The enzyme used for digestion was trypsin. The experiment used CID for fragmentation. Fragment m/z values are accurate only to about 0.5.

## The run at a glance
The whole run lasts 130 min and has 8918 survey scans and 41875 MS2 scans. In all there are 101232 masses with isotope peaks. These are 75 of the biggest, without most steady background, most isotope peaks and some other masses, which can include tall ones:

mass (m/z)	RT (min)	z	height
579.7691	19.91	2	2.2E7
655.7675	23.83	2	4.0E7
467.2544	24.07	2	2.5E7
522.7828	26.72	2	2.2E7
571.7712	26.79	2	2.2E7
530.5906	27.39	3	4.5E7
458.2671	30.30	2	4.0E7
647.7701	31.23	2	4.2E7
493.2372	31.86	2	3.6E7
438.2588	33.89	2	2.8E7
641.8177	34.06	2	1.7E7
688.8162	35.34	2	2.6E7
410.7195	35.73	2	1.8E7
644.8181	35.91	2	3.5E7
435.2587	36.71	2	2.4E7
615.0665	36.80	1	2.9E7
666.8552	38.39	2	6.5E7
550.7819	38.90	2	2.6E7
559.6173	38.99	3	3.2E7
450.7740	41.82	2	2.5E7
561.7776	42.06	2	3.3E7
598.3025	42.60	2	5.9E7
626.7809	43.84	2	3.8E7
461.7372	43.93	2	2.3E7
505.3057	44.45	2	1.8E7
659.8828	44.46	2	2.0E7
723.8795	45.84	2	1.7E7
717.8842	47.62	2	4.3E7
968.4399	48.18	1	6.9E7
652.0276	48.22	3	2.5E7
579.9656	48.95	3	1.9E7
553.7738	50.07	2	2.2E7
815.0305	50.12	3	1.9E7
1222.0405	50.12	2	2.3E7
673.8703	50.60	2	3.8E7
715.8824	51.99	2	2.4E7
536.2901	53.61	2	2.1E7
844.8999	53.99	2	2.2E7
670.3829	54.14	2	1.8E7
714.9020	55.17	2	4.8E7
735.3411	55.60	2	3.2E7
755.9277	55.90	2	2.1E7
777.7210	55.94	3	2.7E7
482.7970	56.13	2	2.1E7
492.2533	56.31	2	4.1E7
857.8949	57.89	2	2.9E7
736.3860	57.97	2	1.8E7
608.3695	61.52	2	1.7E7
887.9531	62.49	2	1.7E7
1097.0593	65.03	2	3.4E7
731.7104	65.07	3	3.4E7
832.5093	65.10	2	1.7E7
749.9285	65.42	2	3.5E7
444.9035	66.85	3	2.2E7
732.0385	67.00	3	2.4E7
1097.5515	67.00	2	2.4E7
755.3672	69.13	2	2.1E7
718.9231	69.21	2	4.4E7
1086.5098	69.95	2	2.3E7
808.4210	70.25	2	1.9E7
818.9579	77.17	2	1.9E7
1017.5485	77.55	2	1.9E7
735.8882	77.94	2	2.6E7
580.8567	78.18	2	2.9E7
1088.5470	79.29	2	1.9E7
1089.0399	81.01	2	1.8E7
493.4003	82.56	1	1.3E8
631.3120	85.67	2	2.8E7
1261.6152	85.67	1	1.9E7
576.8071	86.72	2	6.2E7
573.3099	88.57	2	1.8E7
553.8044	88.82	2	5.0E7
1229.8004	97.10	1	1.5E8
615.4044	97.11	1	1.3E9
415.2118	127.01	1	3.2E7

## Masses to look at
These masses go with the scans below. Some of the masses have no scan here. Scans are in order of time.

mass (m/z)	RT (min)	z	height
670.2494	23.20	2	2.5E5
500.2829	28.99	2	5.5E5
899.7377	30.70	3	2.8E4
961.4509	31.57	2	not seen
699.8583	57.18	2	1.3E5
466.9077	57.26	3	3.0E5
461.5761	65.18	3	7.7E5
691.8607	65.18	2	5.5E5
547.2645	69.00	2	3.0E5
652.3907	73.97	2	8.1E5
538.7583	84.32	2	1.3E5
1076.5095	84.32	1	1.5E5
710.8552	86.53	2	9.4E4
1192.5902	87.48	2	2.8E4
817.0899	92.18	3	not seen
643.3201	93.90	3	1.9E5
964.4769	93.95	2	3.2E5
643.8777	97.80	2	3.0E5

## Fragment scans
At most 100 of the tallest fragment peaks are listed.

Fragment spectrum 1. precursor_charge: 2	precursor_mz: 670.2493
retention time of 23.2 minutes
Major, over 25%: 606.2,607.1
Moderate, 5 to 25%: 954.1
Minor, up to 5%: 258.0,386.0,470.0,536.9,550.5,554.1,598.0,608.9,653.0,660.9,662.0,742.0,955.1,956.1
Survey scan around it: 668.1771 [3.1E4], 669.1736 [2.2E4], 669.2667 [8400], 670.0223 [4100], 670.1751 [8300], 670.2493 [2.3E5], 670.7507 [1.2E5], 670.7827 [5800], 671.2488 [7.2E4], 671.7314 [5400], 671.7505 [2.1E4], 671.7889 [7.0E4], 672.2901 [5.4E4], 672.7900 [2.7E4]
ID: GAPC(+57.02)PDGMC(+57.02)C(+57.02)SK (confidence 90%)
Labelled peaks: b4 = 386.0, b6 = 598.0, y10++ = 606.2, y8 = 954.1, y8 isotope = 955.1

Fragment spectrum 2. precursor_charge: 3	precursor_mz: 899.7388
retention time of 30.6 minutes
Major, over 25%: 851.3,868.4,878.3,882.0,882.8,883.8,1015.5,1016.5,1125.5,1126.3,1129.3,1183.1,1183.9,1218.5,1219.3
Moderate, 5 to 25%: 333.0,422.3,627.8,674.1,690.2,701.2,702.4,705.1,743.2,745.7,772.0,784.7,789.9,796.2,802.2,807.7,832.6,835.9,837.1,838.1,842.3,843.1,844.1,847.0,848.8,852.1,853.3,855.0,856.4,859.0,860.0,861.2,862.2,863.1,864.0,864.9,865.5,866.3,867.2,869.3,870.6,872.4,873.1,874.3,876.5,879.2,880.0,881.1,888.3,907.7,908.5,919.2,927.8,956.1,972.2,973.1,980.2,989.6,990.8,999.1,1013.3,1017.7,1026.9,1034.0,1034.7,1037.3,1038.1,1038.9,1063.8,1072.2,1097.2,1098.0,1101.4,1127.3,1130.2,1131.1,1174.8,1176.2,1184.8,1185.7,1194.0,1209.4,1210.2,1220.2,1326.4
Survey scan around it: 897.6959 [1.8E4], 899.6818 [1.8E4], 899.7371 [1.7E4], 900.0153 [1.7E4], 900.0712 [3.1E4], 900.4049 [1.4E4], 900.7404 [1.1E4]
ID: NM(+15.99)ADGYSQISESGSPDKAPASEQPSK (confidence 99%)
Labelled peaks: b3 = 333.0, y8++ = 422.3, y12++ = 627.8, y15++ = 743.2, y16++ = 807.7, y8 = 843.1, y8 isotope = 844.1, y17++ = 851.3, y18++ = 907.7, b18++ = 927.8, y19++ = 972.2, y20++ = 1015.5, y22++ = 1125.5, y23++ = 1183.1, y24++ = 1218.5

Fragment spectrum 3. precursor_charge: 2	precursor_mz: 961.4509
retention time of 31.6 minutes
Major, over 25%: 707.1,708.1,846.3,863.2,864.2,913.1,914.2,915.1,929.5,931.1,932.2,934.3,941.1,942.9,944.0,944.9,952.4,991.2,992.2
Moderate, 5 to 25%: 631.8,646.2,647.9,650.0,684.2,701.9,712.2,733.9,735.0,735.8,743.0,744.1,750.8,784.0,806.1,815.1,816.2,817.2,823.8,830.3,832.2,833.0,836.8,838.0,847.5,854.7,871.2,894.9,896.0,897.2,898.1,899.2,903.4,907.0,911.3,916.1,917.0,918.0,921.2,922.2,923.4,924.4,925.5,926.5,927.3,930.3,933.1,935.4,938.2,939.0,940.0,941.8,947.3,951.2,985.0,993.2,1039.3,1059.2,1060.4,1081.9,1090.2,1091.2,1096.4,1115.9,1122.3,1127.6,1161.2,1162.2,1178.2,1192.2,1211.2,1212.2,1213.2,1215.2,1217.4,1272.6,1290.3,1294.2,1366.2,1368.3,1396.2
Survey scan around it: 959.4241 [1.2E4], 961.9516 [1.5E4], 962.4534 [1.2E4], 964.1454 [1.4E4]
ID: MVGENTEAVGAGVGGGTSSNK (confidence 99%)
Labelled peaks: y7 = 650.0, y8 = 707.1, y8 isotope = 708.1, b7-H2O = 743.0, b7-NH3 = 744.1, y9 = 806.1, b8-NH3 = 815.1, b8-NH3 isotope = 816.2, b8 = 832.2, y19++ = 846.3, y10 = 863.2, y10 isotope = 864.2, b9-H2O = 913.1, b9-NH3 = 914.2, b9-NH3 isotope = 915.1, b9 = 931.1, b9 isotope = 932.2, y11 = 934.3, y11 isotope = 935.4, parent-H2O++ = 952.4, y12 = 991.2, y12 isotope = 992.2, b11 = 1059.2, y13 = 1090.2, y13 isotope = 1091.2, y14 = 1161.2, y14 isotope = 1162.2, b13 = 1215.2, y15 = 1290.3, b16-H2O = 1368.3

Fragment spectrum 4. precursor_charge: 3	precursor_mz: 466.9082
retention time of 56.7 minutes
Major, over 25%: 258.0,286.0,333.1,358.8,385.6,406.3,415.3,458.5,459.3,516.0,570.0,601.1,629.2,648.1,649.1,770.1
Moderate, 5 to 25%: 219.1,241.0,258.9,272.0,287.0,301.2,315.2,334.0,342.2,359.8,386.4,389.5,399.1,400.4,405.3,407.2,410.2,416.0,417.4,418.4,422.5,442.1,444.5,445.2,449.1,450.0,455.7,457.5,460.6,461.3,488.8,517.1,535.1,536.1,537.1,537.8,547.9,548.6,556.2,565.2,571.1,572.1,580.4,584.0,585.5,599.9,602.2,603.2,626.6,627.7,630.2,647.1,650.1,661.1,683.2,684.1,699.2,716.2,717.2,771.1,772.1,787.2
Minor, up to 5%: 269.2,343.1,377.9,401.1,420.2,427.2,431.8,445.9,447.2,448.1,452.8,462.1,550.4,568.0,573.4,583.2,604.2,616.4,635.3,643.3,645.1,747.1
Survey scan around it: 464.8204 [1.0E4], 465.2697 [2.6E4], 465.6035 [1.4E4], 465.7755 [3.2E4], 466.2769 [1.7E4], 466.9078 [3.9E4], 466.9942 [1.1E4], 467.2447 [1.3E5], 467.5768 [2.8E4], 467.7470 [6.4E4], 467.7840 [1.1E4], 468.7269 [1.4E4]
ID: RPDFISIFM(+15.99)EK (confidence 95%)
Labelled peaks: b5++ = 315.2, y5++ = 342.2, b6++ = 358.8, y6++ = 385.6, b7++ = 415.3, y7++ = 442.1, b8++ = 488.8, b4 = 516.0, b4 isotope = 517.1, y4 = 570.0, y4 isotope = 571.1, b5 = 629.2, b5 isotope = 630.2, y5 = 683.2, y5 isotope = 684.1, b6 = 716.2, b6 isotope = 717.2, y6 = 770.1, y6 isotope = 771.1

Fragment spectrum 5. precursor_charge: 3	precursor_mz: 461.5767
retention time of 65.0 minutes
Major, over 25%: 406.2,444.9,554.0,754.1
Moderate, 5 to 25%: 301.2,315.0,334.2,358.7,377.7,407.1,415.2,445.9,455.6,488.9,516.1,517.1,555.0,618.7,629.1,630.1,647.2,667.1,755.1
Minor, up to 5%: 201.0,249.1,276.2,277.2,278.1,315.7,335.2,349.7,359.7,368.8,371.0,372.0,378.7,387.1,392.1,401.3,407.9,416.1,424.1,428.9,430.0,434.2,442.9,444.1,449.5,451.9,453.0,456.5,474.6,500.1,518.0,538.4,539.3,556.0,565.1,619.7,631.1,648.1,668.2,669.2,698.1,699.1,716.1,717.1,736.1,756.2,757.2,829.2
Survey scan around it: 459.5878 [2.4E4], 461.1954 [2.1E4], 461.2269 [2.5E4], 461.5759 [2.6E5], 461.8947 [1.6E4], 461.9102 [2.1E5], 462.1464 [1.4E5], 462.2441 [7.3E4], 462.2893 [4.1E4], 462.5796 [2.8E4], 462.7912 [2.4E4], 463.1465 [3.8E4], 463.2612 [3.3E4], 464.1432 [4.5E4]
Relative to scan 4, the neutral mass is about 15.99 Da lighter. Shared peaks include scan 4's b4, b5, b5++, b6, b6++, b7++ and b8++. Moved by the same mass, divided by the ion's charge: scan 4's y4 to 554.0, y5 to 667.1, y5++ to 334.2, y6 to 754.1, y6++ to 377.7.
ID: RPDFISIFMEK (confidence 99%)
Labelled peaks: b5++ = 315.0, y5++ = 334.2, b6++ = 358.7, y6++ = 377.7, b7-H2O++ = 406.2, b7++ = 415.2, parent-H2O+++ = 455.6, b8++ = 488.9, b4 = 516.1, b4 isotope = 517.1, y4 = 554.0, y4 isotope = 555.0, b10++ = 618.7, b5 = 629.1, b5 isotope = 630.1, y5 = 667.1, y5 isotope = 668.2, b6 = 716.1, b6 isotope = 717.1, y6 = 754.1, y6 isotope = 755.1

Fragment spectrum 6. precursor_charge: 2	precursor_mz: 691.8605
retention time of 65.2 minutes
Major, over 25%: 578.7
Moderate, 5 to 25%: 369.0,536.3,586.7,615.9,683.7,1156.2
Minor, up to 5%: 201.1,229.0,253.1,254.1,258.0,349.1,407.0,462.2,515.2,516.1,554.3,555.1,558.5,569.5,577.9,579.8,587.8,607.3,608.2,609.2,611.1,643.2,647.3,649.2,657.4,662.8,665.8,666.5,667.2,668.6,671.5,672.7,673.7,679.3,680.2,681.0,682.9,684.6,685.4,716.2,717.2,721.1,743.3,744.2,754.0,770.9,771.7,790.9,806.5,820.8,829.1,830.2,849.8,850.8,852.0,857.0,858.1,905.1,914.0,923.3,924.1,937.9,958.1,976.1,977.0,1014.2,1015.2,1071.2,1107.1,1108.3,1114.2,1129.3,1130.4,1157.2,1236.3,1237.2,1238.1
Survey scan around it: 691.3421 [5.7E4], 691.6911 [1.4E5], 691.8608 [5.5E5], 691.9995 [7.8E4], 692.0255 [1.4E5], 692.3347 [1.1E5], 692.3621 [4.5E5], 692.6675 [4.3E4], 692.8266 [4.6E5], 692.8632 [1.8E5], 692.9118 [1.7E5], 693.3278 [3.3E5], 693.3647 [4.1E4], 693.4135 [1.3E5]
ID: RPDFISIFMEK (confidence 99%)
Labelled peaks: b3 = 369.0, b4 = 516.1, parent-H2O++ = 682.9, parent-NH3++ = 683.7, b7 = 829.1, b7 isotope = 830.2, b10 = 1236.3, b10 isotope = 1237.2

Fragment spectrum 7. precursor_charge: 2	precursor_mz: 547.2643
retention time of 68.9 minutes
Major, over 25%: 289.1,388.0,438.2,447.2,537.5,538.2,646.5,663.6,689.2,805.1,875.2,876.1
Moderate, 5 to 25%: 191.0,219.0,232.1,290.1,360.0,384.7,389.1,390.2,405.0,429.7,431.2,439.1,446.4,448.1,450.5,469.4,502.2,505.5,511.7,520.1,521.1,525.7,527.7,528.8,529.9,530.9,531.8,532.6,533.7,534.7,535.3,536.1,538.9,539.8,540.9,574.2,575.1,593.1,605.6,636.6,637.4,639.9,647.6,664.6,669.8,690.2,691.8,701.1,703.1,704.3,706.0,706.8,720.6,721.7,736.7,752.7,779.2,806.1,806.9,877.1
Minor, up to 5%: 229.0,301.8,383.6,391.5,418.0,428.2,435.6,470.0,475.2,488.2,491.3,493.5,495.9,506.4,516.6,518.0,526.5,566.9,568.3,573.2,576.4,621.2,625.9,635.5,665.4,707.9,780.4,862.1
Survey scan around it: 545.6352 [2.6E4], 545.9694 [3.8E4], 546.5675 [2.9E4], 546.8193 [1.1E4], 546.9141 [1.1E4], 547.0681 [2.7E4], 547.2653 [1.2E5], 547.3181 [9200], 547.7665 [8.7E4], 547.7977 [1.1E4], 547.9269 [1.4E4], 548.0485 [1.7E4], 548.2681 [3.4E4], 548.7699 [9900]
ID: AFWDWVGGR (confidence 99%)
Labelled peaks: a2 = 191.0, b2 = 219.0, y2 = 232.1, y3 = 289.1, y4 = 388.0, y4 isotope = 389.1, b3 = 405.0, y7++ = 438.2, b4 = 520.1, parent-H2O++ = 538.2, y5 = 574.2, y5 isotope = 575.1, y6 = 689.2, y6 isotope = 690.2, b5 = 706.0, b6 = 805.1, b6 isotope = 806.1, y7 = 875.2, y7 isotope = 876.1

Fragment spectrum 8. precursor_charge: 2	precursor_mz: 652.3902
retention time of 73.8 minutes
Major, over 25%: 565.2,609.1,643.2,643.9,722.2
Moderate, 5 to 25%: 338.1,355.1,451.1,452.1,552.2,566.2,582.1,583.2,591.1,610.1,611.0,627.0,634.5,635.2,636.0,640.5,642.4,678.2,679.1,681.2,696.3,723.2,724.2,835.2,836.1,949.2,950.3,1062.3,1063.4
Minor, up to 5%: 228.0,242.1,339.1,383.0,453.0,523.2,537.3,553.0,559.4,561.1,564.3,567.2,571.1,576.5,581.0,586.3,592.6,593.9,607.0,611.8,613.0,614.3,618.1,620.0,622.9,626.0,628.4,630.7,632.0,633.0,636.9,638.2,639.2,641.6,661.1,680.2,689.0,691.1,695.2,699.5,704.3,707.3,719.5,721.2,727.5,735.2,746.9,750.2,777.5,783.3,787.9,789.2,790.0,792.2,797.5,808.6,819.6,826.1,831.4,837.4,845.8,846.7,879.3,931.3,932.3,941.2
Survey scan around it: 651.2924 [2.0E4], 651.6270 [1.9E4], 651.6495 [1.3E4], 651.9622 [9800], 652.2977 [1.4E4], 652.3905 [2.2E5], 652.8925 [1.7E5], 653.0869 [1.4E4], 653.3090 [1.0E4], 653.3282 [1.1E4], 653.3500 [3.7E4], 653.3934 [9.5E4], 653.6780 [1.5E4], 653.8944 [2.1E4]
ID: QLLNILGTIYR (confidence 99%)
Labelled peaks: b2 = 242.1, y2 or b3-NH3 = 338.1, b3 = 355.1, b4-NH3 = 452.1, b4-NH3 isotope = 453.0, y4 = 552.2, y4 isotope = 553.0, b5-NH3 = 565.2, b5-NH3 isotope = 566.2, b5 = 582.1, y5 = 609.1, y5 isotope = 610.1, parent-H2O++ = 643.2, b6-NH3 = 678.2, b6-NH3 isotope = 679.1, b6 = 695.2, y6 = 722.2, y6 isotope = 723.2, b7-NH3 = 735.2, y8-H2O = 931.3, y9 = 1062.3, y9 isotope = 1063.4

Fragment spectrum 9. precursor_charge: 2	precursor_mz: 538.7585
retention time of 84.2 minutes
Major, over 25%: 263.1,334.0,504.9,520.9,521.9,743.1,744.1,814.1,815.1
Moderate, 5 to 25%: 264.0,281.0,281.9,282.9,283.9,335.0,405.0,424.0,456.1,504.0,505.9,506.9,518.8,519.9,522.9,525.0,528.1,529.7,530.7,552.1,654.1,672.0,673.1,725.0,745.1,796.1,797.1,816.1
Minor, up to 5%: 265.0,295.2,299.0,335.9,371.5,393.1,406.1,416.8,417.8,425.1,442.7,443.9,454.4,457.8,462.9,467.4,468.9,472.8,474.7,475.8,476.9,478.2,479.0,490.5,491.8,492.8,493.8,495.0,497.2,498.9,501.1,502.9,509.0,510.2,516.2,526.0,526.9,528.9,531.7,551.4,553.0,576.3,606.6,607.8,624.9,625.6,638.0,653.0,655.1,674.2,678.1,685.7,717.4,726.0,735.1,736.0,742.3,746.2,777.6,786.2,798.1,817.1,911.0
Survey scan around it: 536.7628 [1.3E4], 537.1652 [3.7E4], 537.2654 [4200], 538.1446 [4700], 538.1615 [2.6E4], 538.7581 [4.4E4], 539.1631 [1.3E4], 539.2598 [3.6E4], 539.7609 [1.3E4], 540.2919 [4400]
ID: FFETFAAPF (confidence 99%)
Labelled peaks: y2 = 263.1, y3 = 334.0, y4 = 405.0, b3 = 424.0, b3 isotope = 425.1, b4 = 525.0, b4 isotope = 526.0, parent-H2O++ = 529.7, y5 = 552.1, y5 isotope = 553.0, y6 = 653.0, b5-H2O = 654.1, b5-H2O isotope = 655.1, b5 = 672.0, b5 isotope = 673.1, b6 = 743.1, b6 isotope = 744.1, b7-H2O = 796.1, b7 = 814.1, b7 isotope = 815.1

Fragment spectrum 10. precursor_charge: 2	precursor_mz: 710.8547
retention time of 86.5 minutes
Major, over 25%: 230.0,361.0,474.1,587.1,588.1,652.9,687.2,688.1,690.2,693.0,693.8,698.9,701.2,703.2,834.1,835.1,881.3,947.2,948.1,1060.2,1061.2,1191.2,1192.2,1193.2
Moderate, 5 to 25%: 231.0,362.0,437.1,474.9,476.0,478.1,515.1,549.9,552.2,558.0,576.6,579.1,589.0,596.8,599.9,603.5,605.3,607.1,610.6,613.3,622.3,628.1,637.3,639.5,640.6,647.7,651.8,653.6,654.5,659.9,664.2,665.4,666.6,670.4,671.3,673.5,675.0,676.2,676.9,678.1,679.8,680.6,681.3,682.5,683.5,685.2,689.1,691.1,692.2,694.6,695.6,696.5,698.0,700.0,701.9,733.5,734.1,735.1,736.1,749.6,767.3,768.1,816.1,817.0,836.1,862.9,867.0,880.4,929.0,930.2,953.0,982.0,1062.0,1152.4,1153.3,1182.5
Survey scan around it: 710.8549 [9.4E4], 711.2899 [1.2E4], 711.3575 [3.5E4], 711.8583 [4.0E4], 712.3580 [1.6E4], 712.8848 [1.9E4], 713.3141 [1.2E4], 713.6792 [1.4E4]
ID: LSDIEEFILMPN (confidence 99%)
Labelled peaks: y2 = 230.0, y3 = 361.0, y3 isotope = 362.0, y4 = 474.1, y4 isotope = 474.9, b5 = 558.0, y5 = 587.1, y5 isotope = 588.1, b6 = 687.2, y6 = 734.1, y6 isotope = 735.1, b7-H2O = 816.1, b7 = 834.1, b7 isotope = 835.1, b8 = 947.2, b9 = 1060.2, b10 = 1191.2, b10 isotope = 1192.2

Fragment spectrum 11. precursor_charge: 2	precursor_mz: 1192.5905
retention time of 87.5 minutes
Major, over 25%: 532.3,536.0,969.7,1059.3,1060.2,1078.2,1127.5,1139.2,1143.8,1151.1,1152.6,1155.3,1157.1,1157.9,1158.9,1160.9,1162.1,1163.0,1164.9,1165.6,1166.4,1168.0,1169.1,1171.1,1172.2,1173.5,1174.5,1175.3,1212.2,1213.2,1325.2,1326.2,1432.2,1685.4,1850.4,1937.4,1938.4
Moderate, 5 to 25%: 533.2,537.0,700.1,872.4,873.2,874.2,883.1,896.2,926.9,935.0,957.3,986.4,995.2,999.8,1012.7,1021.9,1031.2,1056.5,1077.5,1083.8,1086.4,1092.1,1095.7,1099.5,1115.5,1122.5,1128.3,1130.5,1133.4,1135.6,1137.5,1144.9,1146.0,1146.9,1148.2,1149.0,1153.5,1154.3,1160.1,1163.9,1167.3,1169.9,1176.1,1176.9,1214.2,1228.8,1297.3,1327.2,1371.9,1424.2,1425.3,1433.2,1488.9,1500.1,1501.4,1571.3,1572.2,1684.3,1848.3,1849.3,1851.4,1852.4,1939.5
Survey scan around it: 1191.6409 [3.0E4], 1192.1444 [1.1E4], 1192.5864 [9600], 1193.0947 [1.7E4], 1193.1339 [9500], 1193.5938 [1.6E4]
ID: M(+15.99)EGLPGVLFVLPDSYVDPEYK (confidence 90%)
Labelled peaks: y4 = 536.0, y4 isotope = 537.0, b7 = 700.1, y7-NH3 = 896.2, y17++ = 969.7, b10 = 1059.3, b10 isotope = 1060.2, b11-H2O = 1154.3, b11 = 1172.2, y10 = 1212.2, y10 isotope = 1213.2, y11 = 1325.2, y11 isotope = 1326.2, y12 = 1424.2, y12 isotope = 1425.3, y13 = 1571.3, y13 isotope = 1572.2

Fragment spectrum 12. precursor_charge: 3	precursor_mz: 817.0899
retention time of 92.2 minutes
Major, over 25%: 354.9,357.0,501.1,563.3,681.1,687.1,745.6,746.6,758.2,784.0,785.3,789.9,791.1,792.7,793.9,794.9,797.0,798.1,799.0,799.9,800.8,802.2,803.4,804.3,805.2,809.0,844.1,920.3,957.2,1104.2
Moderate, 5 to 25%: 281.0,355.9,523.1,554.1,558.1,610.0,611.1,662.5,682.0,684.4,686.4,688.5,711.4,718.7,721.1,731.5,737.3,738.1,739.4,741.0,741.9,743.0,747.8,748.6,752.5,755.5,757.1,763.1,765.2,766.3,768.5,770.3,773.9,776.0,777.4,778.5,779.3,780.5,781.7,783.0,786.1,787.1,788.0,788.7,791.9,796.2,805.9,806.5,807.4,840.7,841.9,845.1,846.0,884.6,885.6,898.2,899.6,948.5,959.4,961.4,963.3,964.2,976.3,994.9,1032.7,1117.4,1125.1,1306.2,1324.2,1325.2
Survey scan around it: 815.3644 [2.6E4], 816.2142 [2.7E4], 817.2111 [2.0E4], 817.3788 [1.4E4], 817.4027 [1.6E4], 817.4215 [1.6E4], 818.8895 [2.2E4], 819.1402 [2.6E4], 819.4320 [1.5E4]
ID: EILDMLDHPFLPALYASFQTK (confidence 99%)
Labelled peaks: y10++ = 563.3, b12++ = 711.4, b14++ = 803.4, y7 = 844.1, y7 isotope = 845.1, b16++ = 920.3, b17++ = 964.2, y19++ = 1104.2

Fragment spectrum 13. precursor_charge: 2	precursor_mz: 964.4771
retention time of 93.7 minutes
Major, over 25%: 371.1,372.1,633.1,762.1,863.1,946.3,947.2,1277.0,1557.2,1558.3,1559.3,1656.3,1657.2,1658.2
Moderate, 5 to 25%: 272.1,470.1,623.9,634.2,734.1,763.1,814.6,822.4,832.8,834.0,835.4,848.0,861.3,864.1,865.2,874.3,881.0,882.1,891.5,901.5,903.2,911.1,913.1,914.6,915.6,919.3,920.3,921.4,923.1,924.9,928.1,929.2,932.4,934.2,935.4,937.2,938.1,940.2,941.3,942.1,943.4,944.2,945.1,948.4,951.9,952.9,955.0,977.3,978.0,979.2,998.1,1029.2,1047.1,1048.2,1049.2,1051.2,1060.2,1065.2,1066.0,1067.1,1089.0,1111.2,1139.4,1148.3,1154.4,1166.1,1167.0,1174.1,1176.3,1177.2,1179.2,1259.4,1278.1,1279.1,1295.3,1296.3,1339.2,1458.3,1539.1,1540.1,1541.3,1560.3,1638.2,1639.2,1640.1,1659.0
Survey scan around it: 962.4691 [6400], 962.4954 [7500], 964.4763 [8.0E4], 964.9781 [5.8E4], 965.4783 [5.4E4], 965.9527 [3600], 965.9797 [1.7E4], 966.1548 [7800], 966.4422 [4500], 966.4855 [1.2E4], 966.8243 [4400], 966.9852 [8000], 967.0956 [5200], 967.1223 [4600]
ID: DWLSSYEALTEYVVPR (confidence 99%)
Labelled peaks: y2 = 272.1, y3 = 371.1, y3 isotope = 372.1, y4 = 470.1, y5 = 633.1, y5 isotope = 634.2, b6-H2O = 734.1, y6 = 762.1, y6 isotope = 763.1, y7 = 863.1, y7 isotope = 864.1, b7 = 881.0, b8-H2O = 934.2, y9-H2O = 1029.2, b9-H2O or y9 = 1047.1, b9 = 1065.2, b10-H2O = 1148.3, b10 = 1166.1, b10 isotope = 1167.0, y10 = 1176.3, b11 = 1295.3, b12 = 1458.3, b13 = 1557.2, b13 isotope = 1558.3

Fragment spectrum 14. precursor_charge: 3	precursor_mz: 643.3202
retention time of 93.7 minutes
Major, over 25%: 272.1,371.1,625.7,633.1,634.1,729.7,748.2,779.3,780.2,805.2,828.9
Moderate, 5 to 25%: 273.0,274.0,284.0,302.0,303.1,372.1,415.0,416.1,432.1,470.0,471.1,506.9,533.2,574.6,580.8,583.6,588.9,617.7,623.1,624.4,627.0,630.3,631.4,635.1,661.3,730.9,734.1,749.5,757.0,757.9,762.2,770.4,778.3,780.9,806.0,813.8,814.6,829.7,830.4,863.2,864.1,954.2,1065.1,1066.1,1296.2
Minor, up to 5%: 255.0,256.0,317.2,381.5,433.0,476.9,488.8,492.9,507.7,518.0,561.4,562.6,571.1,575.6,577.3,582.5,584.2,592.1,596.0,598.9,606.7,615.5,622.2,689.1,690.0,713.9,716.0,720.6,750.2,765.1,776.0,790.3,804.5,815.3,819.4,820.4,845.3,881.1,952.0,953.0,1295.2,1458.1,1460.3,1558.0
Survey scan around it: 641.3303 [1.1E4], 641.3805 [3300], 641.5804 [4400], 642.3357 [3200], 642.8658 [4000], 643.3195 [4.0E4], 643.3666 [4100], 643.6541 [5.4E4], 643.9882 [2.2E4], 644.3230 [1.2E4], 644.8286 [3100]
The same neutral mass as scan 13, in a different charge state and at about the same time. Shared peaks include that scan's y2, y3, y4, y5 and y6.
ID: DWLSSYEALTEYVVPR (confidence 99%)
Labelled peaks: y2-NH3 = 255.0, y2 = 272.1, a2 = 274.0, b2-H2O = 284.0, b2 = 302.0, y3 = 371.1, y3 isotope = 372.1, b3 = 415.0, y7++ = 432.1, y4 = 470.0, y4 isotope = 471.1, y8++ = 488.8, b9++ = 533.2, b5-H2O = 571.1, b10-H2O++ = 574.6, b10++ = 583.6, y10++ = 588.9, y5 = 633.1, y12++ = 713.9, b12++ = 729.7, y13-H2O++ = 748.2, y13++ = 757.0, y6 = 762.2, b13-H2O++ = 770.4, b13++ = 779.3, y14-NH3++ or y14-H2O++ = 805.2, y14++ = 813.8, b14++ = 828.9, b7-H2O or y7 = 863.2

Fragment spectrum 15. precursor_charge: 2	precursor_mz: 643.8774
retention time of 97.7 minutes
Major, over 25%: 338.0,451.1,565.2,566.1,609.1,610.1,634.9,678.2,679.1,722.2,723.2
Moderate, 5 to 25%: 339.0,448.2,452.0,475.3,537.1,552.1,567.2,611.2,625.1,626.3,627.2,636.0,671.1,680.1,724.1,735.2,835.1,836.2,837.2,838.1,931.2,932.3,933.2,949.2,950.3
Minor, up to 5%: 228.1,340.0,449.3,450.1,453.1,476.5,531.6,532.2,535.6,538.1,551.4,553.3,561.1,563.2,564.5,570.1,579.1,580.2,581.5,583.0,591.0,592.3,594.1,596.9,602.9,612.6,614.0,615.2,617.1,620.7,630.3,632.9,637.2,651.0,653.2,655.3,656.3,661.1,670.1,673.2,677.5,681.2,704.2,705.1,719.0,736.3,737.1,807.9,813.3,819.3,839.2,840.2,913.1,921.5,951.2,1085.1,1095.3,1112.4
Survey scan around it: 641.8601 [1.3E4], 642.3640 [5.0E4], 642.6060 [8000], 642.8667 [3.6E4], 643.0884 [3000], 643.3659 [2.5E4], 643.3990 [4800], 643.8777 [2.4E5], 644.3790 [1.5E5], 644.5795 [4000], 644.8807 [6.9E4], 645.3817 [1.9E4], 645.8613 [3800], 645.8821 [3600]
Relative to scan 8, this peptide measures about 17.03 Da lighter. Shared peaks include that scan's y4, y5 and y6. Moved by the same mass: that scan's b5 to 565.2, b6 to 678.2.
ID: (-17.03)-QLLNILGTIYR (confidence 99%)
Labelled peaks: b3 or y2 = 338.0, y3 = 451.1, b4 = 452.0, b4 isotope = 453.1, y9++ = 531.6, y4 = 552.1, b5 = 565.2, b5 isotope = 566.1, y5-H2O = 591.0, y5 = 609.1, y5 isotope = 610.1, parent-H2O++ = 634.9, b6-NH3 = 661.1, b6 = 678.2, b6 isotope = 679.1, y6-NH3 = 705.1, y6 = 722.2, y6 isotope = 723.2, b7 = 735.2, b7 isotope = 736.3, b8 = 836.2, b8 isotope = 837.2, y8-H2O or b9-H2O = 931.2, y8 or b9 = 949.2, b10 = 1112.4

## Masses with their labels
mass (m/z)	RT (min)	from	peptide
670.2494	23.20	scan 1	GAPC(+57.02)PDGMC(+57.02)C(+57.02)SK
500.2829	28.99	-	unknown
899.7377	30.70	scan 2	NM(+15.99)ADGYSQISESGSPDKAPASEQPSK
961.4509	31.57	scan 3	MVGENTEAVGAGVGGGTSSNK
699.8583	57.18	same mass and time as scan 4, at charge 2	RPDFISIFM(+15.99)EK
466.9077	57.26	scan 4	RPDFISIFM(+15.99)EK
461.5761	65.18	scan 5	RPDFISIFMEK
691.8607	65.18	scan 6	RPDFISIFMEK
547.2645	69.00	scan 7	AFWDWVGGR
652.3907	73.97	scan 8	QLLNILGTIYR
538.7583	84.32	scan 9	FFETFAAPF
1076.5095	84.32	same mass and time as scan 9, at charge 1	FFETFAAPF
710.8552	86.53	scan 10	LSDIEEFILMPN
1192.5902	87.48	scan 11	M(+15.99)EGLPGVLFVLPDSYVDPEYK
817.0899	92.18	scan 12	EILDMLDHPFLPALYASFQTK
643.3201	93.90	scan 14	DWLSSYEALTEYVVPR
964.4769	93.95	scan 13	DWLSSYEALTEYVVPR
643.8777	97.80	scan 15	(-17.03)-QLLNILGTIYR